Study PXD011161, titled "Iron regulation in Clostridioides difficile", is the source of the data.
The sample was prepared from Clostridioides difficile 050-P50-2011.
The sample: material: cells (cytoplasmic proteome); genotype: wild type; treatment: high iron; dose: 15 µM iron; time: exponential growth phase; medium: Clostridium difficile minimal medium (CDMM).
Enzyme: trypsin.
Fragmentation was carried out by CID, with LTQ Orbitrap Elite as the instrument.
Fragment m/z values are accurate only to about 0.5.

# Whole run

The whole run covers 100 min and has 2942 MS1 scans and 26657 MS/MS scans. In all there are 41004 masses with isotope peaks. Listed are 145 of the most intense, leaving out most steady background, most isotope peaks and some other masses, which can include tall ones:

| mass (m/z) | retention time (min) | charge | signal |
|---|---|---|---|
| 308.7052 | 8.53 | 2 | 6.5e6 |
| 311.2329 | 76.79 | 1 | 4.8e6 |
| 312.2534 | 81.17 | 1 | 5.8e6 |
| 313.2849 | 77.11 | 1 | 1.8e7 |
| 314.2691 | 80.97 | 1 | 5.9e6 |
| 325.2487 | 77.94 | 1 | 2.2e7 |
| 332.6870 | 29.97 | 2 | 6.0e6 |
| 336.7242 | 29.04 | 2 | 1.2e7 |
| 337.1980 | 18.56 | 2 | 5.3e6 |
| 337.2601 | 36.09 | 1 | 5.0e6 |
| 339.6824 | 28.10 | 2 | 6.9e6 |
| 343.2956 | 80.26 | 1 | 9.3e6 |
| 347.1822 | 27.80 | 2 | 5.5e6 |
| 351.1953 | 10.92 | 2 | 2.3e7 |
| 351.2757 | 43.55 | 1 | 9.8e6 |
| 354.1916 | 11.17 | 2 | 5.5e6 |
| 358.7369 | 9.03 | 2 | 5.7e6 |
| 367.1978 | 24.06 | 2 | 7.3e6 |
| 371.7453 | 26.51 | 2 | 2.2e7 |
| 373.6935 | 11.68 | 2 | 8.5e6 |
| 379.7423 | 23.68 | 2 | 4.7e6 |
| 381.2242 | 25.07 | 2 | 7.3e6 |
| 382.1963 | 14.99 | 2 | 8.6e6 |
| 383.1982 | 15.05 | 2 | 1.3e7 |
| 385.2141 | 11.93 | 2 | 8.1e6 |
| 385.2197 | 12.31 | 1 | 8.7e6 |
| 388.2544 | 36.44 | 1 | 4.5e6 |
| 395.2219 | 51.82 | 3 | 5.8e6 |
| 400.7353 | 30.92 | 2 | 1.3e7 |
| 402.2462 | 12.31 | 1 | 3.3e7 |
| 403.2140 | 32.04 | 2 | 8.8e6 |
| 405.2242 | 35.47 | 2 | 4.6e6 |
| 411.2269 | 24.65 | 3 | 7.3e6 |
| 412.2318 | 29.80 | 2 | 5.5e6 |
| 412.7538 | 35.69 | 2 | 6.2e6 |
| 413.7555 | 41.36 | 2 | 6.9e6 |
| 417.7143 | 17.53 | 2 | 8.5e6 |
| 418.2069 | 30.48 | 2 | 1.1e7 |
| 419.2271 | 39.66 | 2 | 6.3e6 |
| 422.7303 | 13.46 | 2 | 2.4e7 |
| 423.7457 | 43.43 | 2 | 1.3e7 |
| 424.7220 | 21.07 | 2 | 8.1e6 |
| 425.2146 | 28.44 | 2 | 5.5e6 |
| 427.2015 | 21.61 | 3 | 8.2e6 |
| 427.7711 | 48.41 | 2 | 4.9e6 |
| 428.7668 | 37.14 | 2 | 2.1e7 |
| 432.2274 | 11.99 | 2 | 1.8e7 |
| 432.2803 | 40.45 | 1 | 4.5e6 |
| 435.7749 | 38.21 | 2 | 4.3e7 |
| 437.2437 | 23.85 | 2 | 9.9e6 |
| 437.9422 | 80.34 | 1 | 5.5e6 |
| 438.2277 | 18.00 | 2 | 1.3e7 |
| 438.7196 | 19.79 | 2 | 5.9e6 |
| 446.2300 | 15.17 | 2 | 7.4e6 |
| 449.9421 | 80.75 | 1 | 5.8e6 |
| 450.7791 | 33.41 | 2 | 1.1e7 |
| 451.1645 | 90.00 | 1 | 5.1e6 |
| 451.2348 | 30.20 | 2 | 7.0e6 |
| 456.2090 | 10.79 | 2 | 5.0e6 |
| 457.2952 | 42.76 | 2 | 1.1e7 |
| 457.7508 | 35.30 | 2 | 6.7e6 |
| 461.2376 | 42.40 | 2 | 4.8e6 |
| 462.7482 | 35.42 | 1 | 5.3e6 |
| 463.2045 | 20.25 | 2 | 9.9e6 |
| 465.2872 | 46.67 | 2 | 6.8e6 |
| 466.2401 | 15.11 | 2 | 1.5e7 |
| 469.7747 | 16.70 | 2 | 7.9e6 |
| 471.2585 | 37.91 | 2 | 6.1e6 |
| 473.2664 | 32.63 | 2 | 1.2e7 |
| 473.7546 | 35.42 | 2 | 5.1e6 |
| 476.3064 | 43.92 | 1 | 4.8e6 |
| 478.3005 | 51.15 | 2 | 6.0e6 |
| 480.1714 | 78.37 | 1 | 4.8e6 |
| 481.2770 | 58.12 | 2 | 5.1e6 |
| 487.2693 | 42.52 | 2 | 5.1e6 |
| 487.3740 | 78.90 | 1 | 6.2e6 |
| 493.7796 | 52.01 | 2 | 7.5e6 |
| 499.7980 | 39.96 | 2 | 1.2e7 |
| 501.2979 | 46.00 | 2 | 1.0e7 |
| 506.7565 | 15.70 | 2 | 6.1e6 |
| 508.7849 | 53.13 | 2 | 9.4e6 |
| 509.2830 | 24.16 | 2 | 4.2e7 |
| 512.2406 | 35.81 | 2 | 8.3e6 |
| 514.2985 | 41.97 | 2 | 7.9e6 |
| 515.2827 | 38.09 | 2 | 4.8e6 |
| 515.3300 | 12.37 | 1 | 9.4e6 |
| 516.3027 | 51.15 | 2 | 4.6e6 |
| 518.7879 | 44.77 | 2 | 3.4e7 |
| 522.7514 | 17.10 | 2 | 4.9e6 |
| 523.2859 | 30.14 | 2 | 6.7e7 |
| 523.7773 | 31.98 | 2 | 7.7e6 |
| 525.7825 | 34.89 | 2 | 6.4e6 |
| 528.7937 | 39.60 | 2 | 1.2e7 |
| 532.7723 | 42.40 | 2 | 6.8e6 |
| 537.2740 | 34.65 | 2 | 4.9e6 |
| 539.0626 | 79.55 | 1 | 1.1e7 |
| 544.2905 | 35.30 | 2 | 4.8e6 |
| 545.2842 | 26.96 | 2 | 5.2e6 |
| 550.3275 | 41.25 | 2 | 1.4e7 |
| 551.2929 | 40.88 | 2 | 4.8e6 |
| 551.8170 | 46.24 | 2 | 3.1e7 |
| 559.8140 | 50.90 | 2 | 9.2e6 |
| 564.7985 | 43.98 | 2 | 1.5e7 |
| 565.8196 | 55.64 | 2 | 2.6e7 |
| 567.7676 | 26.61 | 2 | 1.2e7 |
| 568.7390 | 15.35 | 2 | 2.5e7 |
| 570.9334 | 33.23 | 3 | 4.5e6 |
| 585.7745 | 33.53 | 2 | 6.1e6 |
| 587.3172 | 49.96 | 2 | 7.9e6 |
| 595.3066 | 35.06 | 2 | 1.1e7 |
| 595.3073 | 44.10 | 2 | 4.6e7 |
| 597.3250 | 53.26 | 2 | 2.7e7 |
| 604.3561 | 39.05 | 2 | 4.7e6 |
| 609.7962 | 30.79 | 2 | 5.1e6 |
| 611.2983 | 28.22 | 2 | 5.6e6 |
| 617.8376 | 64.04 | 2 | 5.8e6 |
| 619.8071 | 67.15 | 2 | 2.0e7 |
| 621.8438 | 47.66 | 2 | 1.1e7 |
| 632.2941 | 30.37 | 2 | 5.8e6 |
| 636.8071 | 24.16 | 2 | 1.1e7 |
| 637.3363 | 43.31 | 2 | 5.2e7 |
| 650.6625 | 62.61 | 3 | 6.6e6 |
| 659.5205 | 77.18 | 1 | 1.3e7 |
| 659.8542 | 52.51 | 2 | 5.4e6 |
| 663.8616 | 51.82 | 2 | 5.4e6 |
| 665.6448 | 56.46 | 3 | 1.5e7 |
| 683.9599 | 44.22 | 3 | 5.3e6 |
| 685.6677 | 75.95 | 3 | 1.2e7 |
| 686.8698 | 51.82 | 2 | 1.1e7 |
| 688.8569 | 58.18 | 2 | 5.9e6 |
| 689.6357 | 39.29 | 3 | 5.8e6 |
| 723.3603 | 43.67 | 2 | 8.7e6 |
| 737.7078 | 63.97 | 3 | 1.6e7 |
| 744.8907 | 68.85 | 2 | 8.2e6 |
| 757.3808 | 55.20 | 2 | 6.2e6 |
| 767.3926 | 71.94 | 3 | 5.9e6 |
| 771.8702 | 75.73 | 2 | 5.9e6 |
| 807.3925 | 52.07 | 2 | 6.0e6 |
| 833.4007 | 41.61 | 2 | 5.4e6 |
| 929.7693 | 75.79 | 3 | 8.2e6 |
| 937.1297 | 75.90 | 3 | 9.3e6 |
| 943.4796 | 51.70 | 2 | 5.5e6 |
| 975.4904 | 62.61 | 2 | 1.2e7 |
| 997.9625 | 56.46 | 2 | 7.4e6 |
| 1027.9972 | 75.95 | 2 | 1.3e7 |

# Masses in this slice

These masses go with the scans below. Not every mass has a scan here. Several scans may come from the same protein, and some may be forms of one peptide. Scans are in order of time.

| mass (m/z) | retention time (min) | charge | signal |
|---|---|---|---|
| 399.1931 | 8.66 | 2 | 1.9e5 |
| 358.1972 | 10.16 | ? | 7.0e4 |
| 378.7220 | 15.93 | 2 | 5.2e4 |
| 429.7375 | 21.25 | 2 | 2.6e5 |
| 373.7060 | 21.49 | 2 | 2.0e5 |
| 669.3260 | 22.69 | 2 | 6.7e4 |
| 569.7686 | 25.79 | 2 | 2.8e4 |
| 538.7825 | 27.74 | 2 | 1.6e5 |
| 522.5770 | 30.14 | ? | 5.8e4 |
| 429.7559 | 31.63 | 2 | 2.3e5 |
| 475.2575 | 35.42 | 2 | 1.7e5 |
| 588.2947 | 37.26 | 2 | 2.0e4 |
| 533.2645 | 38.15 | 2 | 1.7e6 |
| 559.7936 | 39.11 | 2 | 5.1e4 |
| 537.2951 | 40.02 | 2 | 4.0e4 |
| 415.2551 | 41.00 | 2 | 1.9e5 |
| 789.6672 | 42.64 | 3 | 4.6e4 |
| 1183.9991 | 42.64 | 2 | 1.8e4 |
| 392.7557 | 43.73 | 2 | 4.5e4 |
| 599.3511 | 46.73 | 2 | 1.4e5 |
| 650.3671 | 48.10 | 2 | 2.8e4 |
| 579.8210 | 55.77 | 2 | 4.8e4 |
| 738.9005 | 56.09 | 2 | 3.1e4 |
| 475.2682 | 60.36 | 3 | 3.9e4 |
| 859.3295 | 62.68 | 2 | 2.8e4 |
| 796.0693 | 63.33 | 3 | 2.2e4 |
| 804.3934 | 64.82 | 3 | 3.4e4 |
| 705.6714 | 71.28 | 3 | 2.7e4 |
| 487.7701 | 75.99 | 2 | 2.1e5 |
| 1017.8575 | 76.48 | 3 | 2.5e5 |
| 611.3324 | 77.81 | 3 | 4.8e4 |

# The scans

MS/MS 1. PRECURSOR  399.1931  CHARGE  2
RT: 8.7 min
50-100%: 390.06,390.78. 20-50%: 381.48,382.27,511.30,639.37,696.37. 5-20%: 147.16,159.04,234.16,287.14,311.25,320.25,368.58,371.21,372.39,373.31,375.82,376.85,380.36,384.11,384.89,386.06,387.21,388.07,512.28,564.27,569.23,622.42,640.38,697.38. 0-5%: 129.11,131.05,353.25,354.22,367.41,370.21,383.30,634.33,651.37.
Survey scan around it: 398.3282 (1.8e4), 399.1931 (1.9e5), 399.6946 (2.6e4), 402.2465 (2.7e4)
Possible sequences: {"TGQNYSK": "98%"}
Annotation:
y1 +K 147.16
y2 +S 234.16
y4 +NY 511.30
y5 +Q 639.37
y5^2+ 320.25
y6 +G 696.37
b2 +TG 159.04
b3 +Q 287.14
b5 +NY 564.27
b6 +S 651.37
y1-H2O 129.11
b4-NH3 384.11
b6-NH3 634.33
a2 131.05
a4 373.31
precursor-H2O^2+ 390.06
y4 isotope 512.28
y5 isotope 640.38
y6 isotope 697.38

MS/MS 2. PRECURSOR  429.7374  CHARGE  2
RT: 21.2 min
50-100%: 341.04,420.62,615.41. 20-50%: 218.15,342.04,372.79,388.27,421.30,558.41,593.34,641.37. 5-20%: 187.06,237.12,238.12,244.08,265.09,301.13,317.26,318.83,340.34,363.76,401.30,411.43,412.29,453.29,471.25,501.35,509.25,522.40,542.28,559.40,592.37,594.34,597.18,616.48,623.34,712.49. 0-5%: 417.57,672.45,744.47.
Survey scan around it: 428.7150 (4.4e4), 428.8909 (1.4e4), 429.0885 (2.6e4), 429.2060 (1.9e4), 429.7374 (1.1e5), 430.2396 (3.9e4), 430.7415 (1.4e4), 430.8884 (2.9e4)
Possible sequences: {"GGEGGIAVAK": "99%"}
Annotation:
y2 +AK 218.15
y3 +V 317.26
y4 +A 388.27
y5 +I 501.35
y6 +G 558.41
y7 +G 615.41
y8 +E 744.47
y8^2+ 372.79
y9^2+ +G 401.30
b3 +GGE 244.08
b4 +G 301.13
b6 +GI 471.25
b7 +A 542.28
b8 +V 641.37
b9 +A 712.49
b6-H2O 453.29
b8-H2O 623.34
precursor-H2O^2+ 420.62
y6 isotope 559.40
y7 isotope 616.48

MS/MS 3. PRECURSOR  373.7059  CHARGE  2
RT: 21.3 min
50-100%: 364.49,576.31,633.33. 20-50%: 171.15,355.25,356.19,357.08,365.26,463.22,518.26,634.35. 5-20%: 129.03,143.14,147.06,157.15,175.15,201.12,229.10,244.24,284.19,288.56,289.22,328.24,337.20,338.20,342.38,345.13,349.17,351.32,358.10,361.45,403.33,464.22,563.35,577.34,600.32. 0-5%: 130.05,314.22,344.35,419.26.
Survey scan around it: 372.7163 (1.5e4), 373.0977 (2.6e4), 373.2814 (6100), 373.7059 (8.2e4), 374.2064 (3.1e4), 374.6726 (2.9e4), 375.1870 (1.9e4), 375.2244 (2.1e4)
Possible sequences: {"LGINSDK": "80%"}
Annotation:
y1 +K 147.06
y3 +SD 349.17
y4 +N 463.22
y5 +I 576.31
y6 +G 633.33
b2 +LG 171.15
b3 +I 284.19
b6 +NSD 600.32
y1-H2O 129.03
a2 143.14
precursor-H2O^2+ 364.49
y4 isotope 464.22
y5 isotope 577.34
y6 isotope 634.35

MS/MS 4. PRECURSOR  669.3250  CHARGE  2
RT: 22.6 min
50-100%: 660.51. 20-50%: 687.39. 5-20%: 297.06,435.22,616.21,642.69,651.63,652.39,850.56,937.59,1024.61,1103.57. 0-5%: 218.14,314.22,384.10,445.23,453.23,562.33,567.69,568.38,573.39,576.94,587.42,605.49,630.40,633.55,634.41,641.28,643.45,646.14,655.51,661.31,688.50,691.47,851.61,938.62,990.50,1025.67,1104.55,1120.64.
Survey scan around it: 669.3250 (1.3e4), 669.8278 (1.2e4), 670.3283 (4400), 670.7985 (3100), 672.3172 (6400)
Possible sequences: {"QGQSSYGGQNIAK": "99%"}
Annotation:
y2 +AK 218.14
y4 +NI 445.23
y5 +Q 573.39
y6 +G 630.40
y7 +G 687.39
y8 +Y 850.56
y9 +S 937.59
y10 +S 1024.61
y11^2+ +Q 576.94
y12^2+ +G 605.49
b6 651.63
b11 1120.64
b3-NH3 297.06
b4-NH3 384.10
b7-NH3 691.47
b10-NH3 990.50
b11-NH3 1103.57
precursor-H2O^2+ 660.51
y7 isotope 688.50
y8 isotope 851.61
y9 isotope 938.62
y10 isotope 1025.67
b11-NH3 isotope 1104.55

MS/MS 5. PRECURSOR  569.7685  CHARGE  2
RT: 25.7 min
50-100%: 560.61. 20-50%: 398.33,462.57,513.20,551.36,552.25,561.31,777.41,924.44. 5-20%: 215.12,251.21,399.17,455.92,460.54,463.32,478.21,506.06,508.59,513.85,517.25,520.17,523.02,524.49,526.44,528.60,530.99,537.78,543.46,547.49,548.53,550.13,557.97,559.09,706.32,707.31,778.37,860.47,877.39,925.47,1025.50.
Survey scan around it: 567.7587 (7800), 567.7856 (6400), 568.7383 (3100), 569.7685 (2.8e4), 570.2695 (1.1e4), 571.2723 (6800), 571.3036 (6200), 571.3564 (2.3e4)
Possible sequences: {"ITM[Oxidation]ADESIDK": "99%"}
Annotation:
y6 706.32
y7 +A 777.41
y8 +M[Oxidation] 924.44
y9 +T 1025.50
y9^2+ 513.20
b2 +IT 215.12
b8 877.39
y4 or y8^2+ 462.57
precursor-H2O^2+ 560.61
y7 isotope 778.37
y8 isotope 925.47

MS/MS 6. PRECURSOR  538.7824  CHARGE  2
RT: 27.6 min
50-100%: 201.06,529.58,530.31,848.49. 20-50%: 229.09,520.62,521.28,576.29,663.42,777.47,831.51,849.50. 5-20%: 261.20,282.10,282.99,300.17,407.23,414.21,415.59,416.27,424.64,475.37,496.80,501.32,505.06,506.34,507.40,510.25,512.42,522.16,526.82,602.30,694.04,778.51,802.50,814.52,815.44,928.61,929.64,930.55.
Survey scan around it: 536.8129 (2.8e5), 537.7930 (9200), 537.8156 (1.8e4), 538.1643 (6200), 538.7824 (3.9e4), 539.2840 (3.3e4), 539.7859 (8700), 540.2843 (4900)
Possible sequences: {"DIANSTSIQK": "99%"}
Annotation:
y4 475.37
y5 +T 576.29
y6 +S 663.42
y7 +N 777.47
y8 +A 848.49
b2 +DI 229.09
b3 +A 300.17
b4 +N 414.21
b5 +S 501.32
b6 +T 602.30
b8 +SI 802.50
b9 +Q 930.55
y8-NH3 831.51
b3-H2O 282.10
a2 201.06
precursor-H2O^2+ 529.58
y7 isotope 778.51
y8 isotope 849.50

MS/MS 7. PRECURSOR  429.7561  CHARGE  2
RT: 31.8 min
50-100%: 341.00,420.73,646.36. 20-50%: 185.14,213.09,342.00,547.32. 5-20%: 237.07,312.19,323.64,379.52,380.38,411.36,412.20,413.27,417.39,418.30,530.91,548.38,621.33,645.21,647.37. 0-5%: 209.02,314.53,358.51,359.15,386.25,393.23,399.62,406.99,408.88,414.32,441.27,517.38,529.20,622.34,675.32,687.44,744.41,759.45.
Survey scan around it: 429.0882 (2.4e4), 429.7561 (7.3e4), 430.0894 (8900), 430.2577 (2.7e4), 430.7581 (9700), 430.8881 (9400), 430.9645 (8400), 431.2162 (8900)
Possible sequences: {"VLVEGVSR": "75%"}
Annotation:
y4 418.30
y5 +E 547.32
y6 +V 646.36
y6^2+ 323.64
y7 +L 759.45
y7^2+ 380.38
b2 +VL 213.09
b3 +V 312.19
b4 +E 441.27
y5-H2O 529.20
a2 185.14
precursor-H2O^2+ 420.73
y5 isotope 548.38
y6 isotope 647.37

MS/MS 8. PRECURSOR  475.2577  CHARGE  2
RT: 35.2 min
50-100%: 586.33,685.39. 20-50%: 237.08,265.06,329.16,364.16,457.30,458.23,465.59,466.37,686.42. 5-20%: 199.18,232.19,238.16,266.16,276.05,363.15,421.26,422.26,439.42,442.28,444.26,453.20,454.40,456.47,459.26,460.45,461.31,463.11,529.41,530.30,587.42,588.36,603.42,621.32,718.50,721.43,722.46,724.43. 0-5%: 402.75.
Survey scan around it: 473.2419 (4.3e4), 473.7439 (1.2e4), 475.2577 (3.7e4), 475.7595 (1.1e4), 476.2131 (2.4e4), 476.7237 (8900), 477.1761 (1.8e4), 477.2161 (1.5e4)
Possible sequences: {"TYVGSIPGR": "99%"}
Annotation:
y2 +GR 232.19
y3 +P 329.16
y4 +I 442.28
y5 +S 529.41
y6 +G 586.33
y7 +V 685.39
b2 +TY 265.06
b3 +V 364.16
b4 +G 421.26
b6 +SI 621.32
b7 +P 718.50
a2 237.08
precursor-H2O^2+ 466.37
y6 isotope 587.42
y7 isotope 686.42

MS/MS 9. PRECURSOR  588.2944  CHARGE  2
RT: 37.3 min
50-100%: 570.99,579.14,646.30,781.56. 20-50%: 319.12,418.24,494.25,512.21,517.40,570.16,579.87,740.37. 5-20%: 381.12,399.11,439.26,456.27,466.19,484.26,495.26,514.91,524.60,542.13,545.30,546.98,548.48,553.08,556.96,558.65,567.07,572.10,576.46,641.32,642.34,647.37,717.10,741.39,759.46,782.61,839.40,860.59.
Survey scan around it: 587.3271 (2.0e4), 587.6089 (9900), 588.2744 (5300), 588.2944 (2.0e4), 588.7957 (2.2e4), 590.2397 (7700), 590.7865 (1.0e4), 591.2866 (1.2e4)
Possible sequences: {"EGETIEVVDGK": "99%"}
Annotation:
y3 +DGK 319.12
y4 +V 418.24
y5 +V 517.40
y6 +E 646.30
y7 +I 759.46
y8 +T 860.59
b4-H2O 399.11
b5-H2O 512.21
b6-H2O 641.32
b7-H2O 740.37
b8-H2O 839.40
precursor-H2O^2+ 579.14
b6-H2O isotope 642.34
y6 isotope 647.37

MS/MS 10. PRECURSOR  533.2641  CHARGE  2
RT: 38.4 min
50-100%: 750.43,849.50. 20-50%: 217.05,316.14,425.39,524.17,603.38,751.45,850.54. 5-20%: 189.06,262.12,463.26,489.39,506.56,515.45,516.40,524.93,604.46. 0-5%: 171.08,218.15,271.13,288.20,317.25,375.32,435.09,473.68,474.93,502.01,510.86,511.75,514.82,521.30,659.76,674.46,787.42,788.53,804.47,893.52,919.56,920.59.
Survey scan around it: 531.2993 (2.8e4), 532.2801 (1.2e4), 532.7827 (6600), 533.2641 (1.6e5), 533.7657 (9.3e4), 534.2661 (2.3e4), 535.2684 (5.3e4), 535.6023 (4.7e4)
Possible sequences: {"SEVFNNLDK": "99%"}
Annotation:
y2 +DK 262.12
y3 +L 375.32
y4 +N 489.39
y5 +N 603.38
y6 +F 750.43
y7 +V 849.50
y7^2+ 425.39
b2 +SE 217.05
b3 +V 316.14
b4 +F 463.26
b7 +NNL 804.47
b8 +D 919.56
b6-NH3 674.46
b7-NH3 787.42
a2 189.06
a3 288.20
precursor-H2O^2+ 524.17
y5 isotope 604.46
y6 isotope 751.45
y7 isotope 850.54
b8 isotope 920.59

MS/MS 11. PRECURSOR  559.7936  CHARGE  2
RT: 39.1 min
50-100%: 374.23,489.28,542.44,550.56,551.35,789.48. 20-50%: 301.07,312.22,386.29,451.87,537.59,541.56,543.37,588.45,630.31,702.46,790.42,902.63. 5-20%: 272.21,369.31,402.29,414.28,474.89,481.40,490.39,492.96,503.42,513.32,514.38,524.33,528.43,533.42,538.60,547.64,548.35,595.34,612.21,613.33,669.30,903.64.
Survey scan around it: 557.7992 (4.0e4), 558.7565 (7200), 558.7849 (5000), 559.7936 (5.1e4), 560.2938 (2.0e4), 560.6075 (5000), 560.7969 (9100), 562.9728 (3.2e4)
Possible sequences: {"DTLSNVSINR": "99%"}
Annotation:
y3 +INR 402.29
y4 +S 489.28
y5 +V 588.45
y6 +N 702.46
y7 +S 789.48
y8 +L 902.63
y8^2+ 451.87
b6 630.31
y2-NH3 272.21
b3-H2O 312.22
b5-H2O 513.32
precursor-H2O^2+ 550.56
y4 isotope 490.39
y7 isotope 790.42
y8 isotope 903.64

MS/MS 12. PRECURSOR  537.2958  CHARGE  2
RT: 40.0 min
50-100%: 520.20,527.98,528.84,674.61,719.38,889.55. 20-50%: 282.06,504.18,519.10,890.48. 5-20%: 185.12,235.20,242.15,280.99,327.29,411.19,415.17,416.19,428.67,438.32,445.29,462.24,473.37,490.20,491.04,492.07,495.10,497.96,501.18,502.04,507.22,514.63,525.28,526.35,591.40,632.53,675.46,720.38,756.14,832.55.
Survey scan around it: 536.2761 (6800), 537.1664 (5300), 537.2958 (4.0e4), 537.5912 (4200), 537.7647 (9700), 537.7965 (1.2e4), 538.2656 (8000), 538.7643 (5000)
Possible sequences: {"AIGIQEDISK": "99%"}
Annotation:
y4 462.24
y5 +E 591.40
y6 +Q 719.38
y7 +I 832.55
y8 +G 889.55
y9^2+ +I 502.04
b2 +AI 185.12
b3 +G 242.15
a4 327.29
y4-NH3 or y8^2+ 445.29
precursor-H2O^2+ 527.98
y6 isotope 720.38
y8 isotope 890.48

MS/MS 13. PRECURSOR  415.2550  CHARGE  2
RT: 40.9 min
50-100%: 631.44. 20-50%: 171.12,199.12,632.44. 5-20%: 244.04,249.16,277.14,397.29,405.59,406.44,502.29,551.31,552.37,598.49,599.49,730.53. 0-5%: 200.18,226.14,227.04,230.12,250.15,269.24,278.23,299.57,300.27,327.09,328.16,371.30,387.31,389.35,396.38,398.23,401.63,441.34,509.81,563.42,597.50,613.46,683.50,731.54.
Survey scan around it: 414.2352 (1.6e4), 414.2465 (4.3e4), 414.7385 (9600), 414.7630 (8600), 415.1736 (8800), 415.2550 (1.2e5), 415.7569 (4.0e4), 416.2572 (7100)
Possible sequences: {"VVELLEK": "80%"}
Annotation:
y3 +LEK 389.35
y4 +L 502.29
y5 +E 631.44
y6 +V 730.53
b2 +VV 199.12
b3 +E 328.16
b4 +L 441.34
b6 +LE 683.50
y3-H2O 371.30
a2 171.12
a3 300.27
precursor-H2O^2+ 406.44
y5 isotope 632.44
y6 isotope 731.54

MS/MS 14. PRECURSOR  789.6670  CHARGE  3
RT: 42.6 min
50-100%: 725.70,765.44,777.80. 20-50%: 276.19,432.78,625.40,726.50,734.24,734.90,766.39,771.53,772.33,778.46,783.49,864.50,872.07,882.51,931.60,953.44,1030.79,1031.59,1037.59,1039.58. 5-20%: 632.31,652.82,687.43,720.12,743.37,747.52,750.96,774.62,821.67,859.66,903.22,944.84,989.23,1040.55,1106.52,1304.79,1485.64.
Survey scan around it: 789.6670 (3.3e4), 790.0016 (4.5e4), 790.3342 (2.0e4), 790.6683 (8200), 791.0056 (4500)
Possible sequences: {"SSDPTGSDTSGNESYVGTYADTR": "90%"}
Annotation:
y2 +TR 276.19
y5 +YAD 625.40
y7 +GT 783.49
y8 +V 882.51
y20^2+ 1039.58
b7 632.31
b12 1106.52
b15 +ESY 1485.64
b15^2+ 743.37
b17^2+ +VG 821.67
b18^2+ +T 872.07
b19^2+ +Y 953.44
b20^2+ +A 989.23
y7-H2O 765.44
y8-H2O 864.50
y16-H2O^2+ 859.66
y17-H2O^2+ 903.22
y18-H2O^2+ 931.60
b14-H2O^2+ 652.82
b15-H2O^2+ 734.24
b21-H2O^2+ 1037.59

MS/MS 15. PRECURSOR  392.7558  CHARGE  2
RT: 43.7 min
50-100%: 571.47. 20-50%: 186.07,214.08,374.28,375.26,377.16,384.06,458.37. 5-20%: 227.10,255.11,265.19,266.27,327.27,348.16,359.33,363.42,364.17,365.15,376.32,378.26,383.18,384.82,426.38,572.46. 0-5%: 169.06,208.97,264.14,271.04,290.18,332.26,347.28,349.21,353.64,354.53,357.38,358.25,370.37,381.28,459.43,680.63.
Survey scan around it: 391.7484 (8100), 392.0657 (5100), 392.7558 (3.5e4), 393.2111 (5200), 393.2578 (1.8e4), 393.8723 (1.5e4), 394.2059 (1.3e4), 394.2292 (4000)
Possible sequences: {"NVLVALR": "90%"}
Annotation:
y3 +ALR 359.33
y4 +V 458.37
y5 +L 571.47
b2 +NV 214.08
b3 +L 327.27
b4 +V 426.38
a2 186.07
precursor-H2O^2+ 384.06
y4 isotope 459.43
y5 isotope 572.46

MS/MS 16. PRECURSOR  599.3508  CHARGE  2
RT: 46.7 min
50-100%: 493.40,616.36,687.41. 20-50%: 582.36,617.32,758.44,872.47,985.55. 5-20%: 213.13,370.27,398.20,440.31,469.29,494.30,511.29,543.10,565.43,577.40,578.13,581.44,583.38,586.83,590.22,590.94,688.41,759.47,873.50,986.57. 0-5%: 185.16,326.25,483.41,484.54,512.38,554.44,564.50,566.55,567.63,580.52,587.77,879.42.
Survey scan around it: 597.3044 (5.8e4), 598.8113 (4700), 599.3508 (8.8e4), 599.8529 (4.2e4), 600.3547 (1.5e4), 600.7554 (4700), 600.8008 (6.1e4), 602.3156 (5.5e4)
Possible sequences: {"LVINAAPSISGR": "99%"}
Annotation:
y6 616.36
y7 +A 687.41
y8 +A 758.44
y9 +N 872.47
y10 +I 985.55
b2 +LV 213.13
b3 +I 326.25
b4 +N 440.31
b5 +A 511.29
b6 +A 582.36
b9 +PSI 879.42
b6-H2O 564.50
b6-NH3 565.43
a2 185.16
a5 483.41
a6 554.44
y10^2+ or b5-H2O 493.40
precursor-H2O^2+ 590.22
b5 isotope 512.38
b6-NH3 isotope 566.55
b6 isotope 583.38
y6 isotope 617.32
y7 isotope 688.41
y8 isotope 759.47
y9 isotope 873.50
y10 isotope 986.57

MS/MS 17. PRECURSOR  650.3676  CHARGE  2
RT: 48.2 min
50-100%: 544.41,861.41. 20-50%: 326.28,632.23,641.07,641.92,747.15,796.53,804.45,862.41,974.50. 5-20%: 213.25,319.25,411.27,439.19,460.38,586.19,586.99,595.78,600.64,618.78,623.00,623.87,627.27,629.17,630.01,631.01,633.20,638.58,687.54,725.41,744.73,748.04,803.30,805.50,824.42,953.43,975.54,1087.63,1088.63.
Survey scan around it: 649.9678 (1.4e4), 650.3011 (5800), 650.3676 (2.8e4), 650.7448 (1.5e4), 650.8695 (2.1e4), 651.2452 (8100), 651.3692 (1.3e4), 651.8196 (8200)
Possible sequences: {"VILIGGNNSIGDK": "99%"}
Annotation:
y3 +GDK 319.25
y7 747.15
y8 +G 804.45
y9 +G 861.41
y10 +I 974.50
y11 +L 1087.63
y11^2+ 544.41
b2 +VI 213.25
b3 +L 326.28
b4 +I 439.19
a4 411.27
precursor-H2O^2+ 641.07
y7 isotope 748.04
y8 isotope 805.50
y9 isotope 862.41
y10 isotope 975.54
y11 isotope 1088.63

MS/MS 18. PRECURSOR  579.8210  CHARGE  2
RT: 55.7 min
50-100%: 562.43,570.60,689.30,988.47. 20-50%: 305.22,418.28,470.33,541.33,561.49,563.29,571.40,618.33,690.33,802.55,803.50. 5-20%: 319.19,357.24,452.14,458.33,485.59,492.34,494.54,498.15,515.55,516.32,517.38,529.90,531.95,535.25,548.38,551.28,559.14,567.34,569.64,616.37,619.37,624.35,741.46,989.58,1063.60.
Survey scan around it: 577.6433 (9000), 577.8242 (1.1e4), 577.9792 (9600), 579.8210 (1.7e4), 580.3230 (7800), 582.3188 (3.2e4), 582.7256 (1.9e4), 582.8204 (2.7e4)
Possible sequences: {"GIGELATVVDGK": "99%"}
Annotation:
y3 +DGK 319.19
y4 +V 418.28
y5 +V 517.38
y6 +T 618.33
y7 +A 689.30
y8 +L 802.55
y10 +GE 988.47
y11^2+ +I 551.28
b4 357.24
b5 +L 470.33
b6 +A 541.33
b8 +TV 741.46
b7-H2O 624.35
precursor-H2O^2+ 570.60
y6 isotope 619.37
y7 isotope 690.33
y8 isotope 803.50
y10 isotope 989.58

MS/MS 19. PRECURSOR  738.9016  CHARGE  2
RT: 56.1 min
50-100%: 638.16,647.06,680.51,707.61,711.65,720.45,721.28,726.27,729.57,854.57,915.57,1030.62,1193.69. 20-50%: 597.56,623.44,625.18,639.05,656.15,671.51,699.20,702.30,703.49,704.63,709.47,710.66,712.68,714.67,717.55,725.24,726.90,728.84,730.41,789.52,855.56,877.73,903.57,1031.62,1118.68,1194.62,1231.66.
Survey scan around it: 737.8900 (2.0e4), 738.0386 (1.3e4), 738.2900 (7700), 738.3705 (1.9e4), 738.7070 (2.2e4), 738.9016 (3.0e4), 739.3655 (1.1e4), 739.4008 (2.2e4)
Possible sequences: {"IAVYDGEEQILVK": "99%"}
Annotation:
y6 729.57
y8 +GE 915.57
y9 +D 1030.62
y10 +Y 1193.69
y10^2+ 597.56
y11^2+ +V 647.06
b10 1118.68
b11 +L 1231.66
y9 isotope 1031.62
y10 isotope 1194.62

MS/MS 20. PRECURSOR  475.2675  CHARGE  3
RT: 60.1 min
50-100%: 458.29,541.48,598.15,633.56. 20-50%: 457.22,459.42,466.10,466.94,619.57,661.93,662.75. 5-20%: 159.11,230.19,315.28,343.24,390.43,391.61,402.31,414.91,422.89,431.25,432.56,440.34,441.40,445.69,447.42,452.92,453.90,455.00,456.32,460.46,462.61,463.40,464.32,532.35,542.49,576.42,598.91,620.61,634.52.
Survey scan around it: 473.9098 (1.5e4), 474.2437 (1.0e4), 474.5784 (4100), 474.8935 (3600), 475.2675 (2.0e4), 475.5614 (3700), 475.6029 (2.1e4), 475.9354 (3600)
Possible sequences: {"TGAIEAVIAHTVNK": "99%"}
Annotation:
y10^2+ 541.48
y12^2+ +AI 633.56
y12^3+ 422.89
y13^2+ +G 661.93
b2 +TG 159.11
b3 +A 230.19
b4 +I 343.24
a4 315.28
y11^2+ or y5 598.15

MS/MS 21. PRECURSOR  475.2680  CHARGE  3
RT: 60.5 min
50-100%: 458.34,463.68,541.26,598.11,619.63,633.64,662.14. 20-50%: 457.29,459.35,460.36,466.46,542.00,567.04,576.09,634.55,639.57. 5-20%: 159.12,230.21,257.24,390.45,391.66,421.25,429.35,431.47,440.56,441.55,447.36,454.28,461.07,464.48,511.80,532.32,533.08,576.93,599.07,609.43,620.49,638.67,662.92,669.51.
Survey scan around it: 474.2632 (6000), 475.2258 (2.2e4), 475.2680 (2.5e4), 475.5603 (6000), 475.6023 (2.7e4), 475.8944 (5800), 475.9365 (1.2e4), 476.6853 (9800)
Same precursor as scan 20 and at about the same time. The peaks in common include scan 20's b2, b3, y10^2+, y12^2+ and y13^2+.
Possible sequences: {"TGAIEAVIAHTVNK": "99%"}
Annotation:
y4 461.07
y10^2+ 541.26
y12^2+ +AI 633.64
y13^2+ +G 662.14
b2 +TG 159.12
b3 +A 230.21
b13^2+ 639.57
y8^2+ or y13^3+ 441.55
y5 or y11^2+ 598.11

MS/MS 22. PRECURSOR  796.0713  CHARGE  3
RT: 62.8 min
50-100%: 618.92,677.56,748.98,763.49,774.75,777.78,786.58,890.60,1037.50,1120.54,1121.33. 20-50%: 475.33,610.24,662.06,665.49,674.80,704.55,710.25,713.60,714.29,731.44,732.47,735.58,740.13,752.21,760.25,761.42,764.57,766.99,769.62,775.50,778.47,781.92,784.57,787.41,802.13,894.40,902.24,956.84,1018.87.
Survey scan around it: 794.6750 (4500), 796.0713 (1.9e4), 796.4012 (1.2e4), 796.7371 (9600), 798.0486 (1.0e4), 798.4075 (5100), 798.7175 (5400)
Possible sequences: {"SLVHDISLNQELM[Oxidation]VNSDTNIK": "99%"}
Annotation:
y4 475.33
y6 +SD 677.56
y8 +VN 890.60
y9 +M[Oxidation] 1037.50
y12^2+ +QEL 704.55
b6 665.49
b11^2+ 618.92
b13^2+ +LM[Oxidation] 748.98
b17^2+ 956.84
b20^2+ +TNI 1120.54
b11-H2O^2+ or b11-NH3^2+ 610.24

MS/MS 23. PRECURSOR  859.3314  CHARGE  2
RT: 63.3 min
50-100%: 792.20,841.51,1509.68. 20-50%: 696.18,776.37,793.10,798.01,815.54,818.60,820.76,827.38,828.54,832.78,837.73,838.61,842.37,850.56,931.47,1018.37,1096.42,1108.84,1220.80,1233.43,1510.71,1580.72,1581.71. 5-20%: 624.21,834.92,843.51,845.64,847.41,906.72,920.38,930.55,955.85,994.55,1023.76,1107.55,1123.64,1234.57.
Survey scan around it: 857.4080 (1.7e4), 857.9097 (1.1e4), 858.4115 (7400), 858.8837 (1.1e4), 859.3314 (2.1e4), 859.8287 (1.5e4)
Possible sequences: no confident match

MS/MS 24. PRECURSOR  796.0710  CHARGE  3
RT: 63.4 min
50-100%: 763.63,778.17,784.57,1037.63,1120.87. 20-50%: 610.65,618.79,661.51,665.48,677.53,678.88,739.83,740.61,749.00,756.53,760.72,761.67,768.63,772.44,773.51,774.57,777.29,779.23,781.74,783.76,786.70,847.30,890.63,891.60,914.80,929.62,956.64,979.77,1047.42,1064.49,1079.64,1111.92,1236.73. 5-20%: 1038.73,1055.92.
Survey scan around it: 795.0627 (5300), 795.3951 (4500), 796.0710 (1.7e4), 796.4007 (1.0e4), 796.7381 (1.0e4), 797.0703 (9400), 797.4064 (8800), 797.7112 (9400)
The same precursor as scan 22. The peaks in common include that scan's b6, b11^2+, b13^2+, b17^2+, b20^2+, y6, y8 and y9.
Possible sequences: {"SLVHDISLNQELM[Oxidation]VNSDTNIK": "99%"}
Annotation:
y6 677.53
y8 +VN 890.63
y9 +M[Oxidation] 1037.63
y13^2+ 761.67
b6 665.48
b9 +SLN 979.77
b11 +QE 1236.73
b11^2+ 618.79
b13^2+ +LM[Oxidation] 749.00
b17^2+ 956.64
b19^2+ +TN 1064.49
b20^2+ +I 1120.87
y7-H2O 773.51
y9 isotope 1038.73

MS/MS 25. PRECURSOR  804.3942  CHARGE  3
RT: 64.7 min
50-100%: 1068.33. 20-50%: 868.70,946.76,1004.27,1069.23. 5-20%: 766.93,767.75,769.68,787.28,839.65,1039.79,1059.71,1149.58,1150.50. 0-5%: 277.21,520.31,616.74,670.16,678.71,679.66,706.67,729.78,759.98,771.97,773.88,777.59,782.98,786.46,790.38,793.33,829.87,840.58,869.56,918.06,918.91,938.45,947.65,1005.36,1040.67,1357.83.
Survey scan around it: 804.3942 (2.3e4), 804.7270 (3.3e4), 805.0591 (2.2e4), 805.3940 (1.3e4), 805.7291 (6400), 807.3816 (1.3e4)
Possible sequences: {"IYGADGVDYTPEADKEIANLEK": "99%"}
Annotation:
y12^2+ 678.71
y15^2+ +DYT 868.70
y16^2+ +V 918.06
y17^2+ +G 946.76
y18^2+ +D 1004.27
y19^2+ +A 1039.79
y21^2+ +YG 1149.58
y21^3+ 766.93
b2 +IY 277.21
b5 +GAD 520.31
y20^2+ or b20^2+ 1068.33

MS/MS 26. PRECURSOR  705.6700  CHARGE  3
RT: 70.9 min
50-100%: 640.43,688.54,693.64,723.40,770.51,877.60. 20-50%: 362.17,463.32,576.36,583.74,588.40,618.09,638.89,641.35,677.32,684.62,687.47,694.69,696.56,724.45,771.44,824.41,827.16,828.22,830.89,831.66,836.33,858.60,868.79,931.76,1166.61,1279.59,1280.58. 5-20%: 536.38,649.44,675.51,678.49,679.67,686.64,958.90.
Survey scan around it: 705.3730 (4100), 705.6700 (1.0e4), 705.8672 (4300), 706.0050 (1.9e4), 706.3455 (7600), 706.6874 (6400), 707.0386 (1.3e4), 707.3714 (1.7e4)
Possible sequences: {"ALDQAM[Oxidation]M[Oxidation]DEELIFLTSQK": "90%"}
Annotation:
y3 +SQK 362.17
y4 +T 463.32
y5 +L 576.36
y6 +F 723.40
y7 +I 836.33
b10 1166.61
b10^2+ 583.74
b11 +L 1279.59
b11^2+ 640.43
b12^2+ +I 696.56
b13^2+ +F 770.51
b14^2+ +L 827.16
b15^2+ +T 877.60
y6 isotope 724.45

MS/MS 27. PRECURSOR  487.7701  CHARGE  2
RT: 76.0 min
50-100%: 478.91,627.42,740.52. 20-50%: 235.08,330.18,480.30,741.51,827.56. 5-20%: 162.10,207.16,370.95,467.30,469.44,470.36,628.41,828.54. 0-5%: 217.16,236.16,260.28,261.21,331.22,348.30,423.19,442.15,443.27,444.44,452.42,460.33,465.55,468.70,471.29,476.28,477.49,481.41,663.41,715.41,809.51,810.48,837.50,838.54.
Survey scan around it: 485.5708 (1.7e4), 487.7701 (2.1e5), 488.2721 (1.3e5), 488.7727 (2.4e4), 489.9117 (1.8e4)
Possible sequences: {"FSLFGYLK": "99%"}
Annotation:
y2 +LK 260.28
y3 +Y 423.19
y4 +G 480.30
y5 +F 627.42
y6 +L 740.52
y6^2+ 370.95
y7 +S 827.56
b2 +FS 235.08
b3 +L 348.30
b6 +FGY 715.41
b7 +L 828.54
y7-H2O 809.51
b2-H2O 217.16
b3-H2O 330.18
a2 207.16
a4 467.30
precursor-H2O^2+ 478.91
y4 isotope 481.41
y5 isotope 628.41
y6 isotope 741.51

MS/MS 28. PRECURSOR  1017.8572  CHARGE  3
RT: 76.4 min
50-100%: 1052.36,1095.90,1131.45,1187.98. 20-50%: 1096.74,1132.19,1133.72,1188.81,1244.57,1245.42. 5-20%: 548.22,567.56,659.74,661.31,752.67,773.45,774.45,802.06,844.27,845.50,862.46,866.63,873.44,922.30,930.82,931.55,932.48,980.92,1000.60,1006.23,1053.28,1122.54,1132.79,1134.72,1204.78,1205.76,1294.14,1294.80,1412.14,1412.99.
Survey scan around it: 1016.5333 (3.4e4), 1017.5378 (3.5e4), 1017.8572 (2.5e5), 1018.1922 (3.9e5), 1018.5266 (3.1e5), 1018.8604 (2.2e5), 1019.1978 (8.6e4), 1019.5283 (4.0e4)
Possible sequences: no peptide assigned

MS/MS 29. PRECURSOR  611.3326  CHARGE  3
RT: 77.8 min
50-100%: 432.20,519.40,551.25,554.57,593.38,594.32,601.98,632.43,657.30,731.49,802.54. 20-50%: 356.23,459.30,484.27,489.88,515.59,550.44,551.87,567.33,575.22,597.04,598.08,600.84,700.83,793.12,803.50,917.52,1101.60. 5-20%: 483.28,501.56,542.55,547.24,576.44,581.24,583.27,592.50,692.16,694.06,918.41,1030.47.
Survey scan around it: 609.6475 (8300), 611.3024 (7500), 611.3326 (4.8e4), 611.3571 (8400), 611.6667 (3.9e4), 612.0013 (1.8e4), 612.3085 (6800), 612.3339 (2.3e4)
Possible sequences: {"DGPSAGITM[Oxidation]ALAVISALTK": "90%"}
Annotation:
y4 432.20
y5 +S 519.40
y6 +I 632.43
y7 +V 731.49
y8 +A 802.54
y11^2+ +M[Oxidation]AL 567.33
b10 917.52
b10^2+ 459.30
b11 +L 1030.47
b11^2+ 515.59
b12 +A 1101.60
b12^2+ 551.25
b13^2+ +V 600.84
b14^2+ +I 657.30
b15^2+ +S 700.83
b17^2+ +AL 793.12
y14-H2O^2+ 694.06
b12-H2O^2+ 542.55
b15-H2O^2+ 692.16
y8 isotope 803.50
b10 isotope 918.41

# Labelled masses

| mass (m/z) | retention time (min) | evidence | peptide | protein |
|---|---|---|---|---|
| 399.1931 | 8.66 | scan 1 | TGQNYSK | Nitroreductase family (A0A031WG42) |
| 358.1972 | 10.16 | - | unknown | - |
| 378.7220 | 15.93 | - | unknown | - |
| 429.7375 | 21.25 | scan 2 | GGEGGIAVAK | fhs |
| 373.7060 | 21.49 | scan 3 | LGINSDK (uncertain) | Nitroreductase family (A0A031WG42), if the peptide is right |
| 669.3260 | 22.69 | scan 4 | QGQSSYGGQNIAK | Cell wall-binding glycosyl-hydrolase Cwp19 (A0A9P3YTN3) |
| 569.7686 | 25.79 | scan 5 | ITM[Oxidation]ADESIDK | Cell wall-binding glycosyl-hydrolase Cwp19 (A0A9P3YTN3) |
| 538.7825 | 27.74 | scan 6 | DIANSTSIQK | Cell wall-binding glycosyl-hydrolase Cwp19 (A0A9P3YTN3) |
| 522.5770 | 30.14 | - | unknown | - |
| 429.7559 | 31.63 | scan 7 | VLVEGVSR (uncertain) | lon, if the peptide is right |
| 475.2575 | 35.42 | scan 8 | TYVGSIPGR | lon |
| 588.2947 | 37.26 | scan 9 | EGETIEVVDGK | Pyrophosphokinase (A0AAX3GW48) |
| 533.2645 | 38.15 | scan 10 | SEVFNNLDK | Nitroreductase family (A0A031WG42) |
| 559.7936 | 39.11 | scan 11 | DTLSNVSINR | Cell wall-binding glycosyl-hydrolase Cwp19 (A0A9P3YTN3) |
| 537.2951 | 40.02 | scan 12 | AIGIQEDISK | Two-component sensor histidine kinase (A0AB74QBA8) |
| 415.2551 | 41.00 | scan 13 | VVELLEK (uncertain) | - |
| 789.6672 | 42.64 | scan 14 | SSDPTGSDTSGNESYVGTYADTR | Cell wall-binding glycosyl-hydrolase Cwp19 (A0A9P3YTN3) |
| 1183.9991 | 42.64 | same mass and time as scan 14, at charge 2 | SSDPTGSDTSGNESYVGTYADTR | Cell wall-binding glycosyl-hydrolase Cwp19 (A0A9P3YTN3) |
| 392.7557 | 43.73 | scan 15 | NVLVALR | fhs |
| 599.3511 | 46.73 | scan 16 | LVINAAPSISGR | Pyrophosphokinase (A0AAX3GW48) |
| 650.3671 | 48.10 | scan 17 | VILIGGNNSIGDK | Cell wall-binding glycosyl-hydrolase Cwp19 (A0A9P3YTN3) |
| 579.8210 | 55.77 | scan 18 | GIGELATVVDGK | buk2 |
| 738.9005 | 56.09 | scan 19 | IAVYDGEEQILVK | buk2 |
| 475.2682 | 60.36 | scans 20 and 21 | TGAIEAVIAHTVNK | C4-dicarboxylate anaerobic carrier,DcuC family (A0AB74Q8U7) |
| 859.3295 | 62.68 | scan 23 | unknown | - |
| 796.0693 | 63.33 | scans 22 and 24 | SLVHDISLNQELM[Oxidation]VNSDTNIK | C4-dicarboxylate anaerobic carrier,DcuC family (A0AB74Q8U7) |
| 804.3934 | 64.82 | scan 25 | IYGADGVDYTPEADKEIANLEK | fhs |
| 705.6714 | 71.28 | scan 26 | ALDQAM[Oxidation]M[Oxidation]DEELIFLTSQK | lon |
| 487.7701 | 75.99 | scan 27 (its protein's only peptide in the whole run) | FSLFGYLK | secE (rests on one peptide) |
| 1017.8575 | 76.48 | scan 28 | unknown | - |
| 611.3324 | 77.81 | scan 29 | DGPSAGITM[Oxidation]ALAVISALTK | lon |

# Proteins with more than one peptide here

- Scans 1 and 10: 2 peptides of Nitroreductase family (BN1095_450028, A0A031WG42). These scans cover residues 53-61 and 154-160 of its 289 residues. Scan 3 may belong here too.
- Scans 2, 15 and 25: 3 peptides of Formate--tetrahydrofolate ligase (fhs, Q189R2). These scans cover residues 89-95, 414-423 and 457-478 of its 558 residues.
- Scans 4, 5, 6, 11, 14 and 17: 6 peptides of Cell wall-binding glycosyl-hydrolase Cwp19 (KRQ00_003066, A0A9P3YTN3). These scans cover residues 133-142, 259-281, 334-346, 371-380, 477-489 and 496-505 of its 703 residues.
- Scans 8, 26 and 29: 3 peptides of Lon protease (lon, Q180E4). These scans cover residues 40-57, 403-411 and 683-701 of its 787 residues. Scan 7 may belong here too.
- Scans 9 and 16: 2 peptides of Pyrophosphokinase (SAMEA1710456_00480, A0AAX3GW48). These scans cover residues 48-59 and 89-99 of its 373 residues.
- Scans 18 and 19: 2 peptides of Probable butyrate kinase (buk2, Q181W4). These scans cover residues 17-29 and 283-294 of its 356 residues.
- Scans 20, 21, 22 and 24: 2 peptides of C4-dicarboxylate anaerobic carrier,DcuC family (SAMEA1402399_01004, A0AB74Q8U7). These scans cover residues 97-110 and 229-249 of its 463 residues.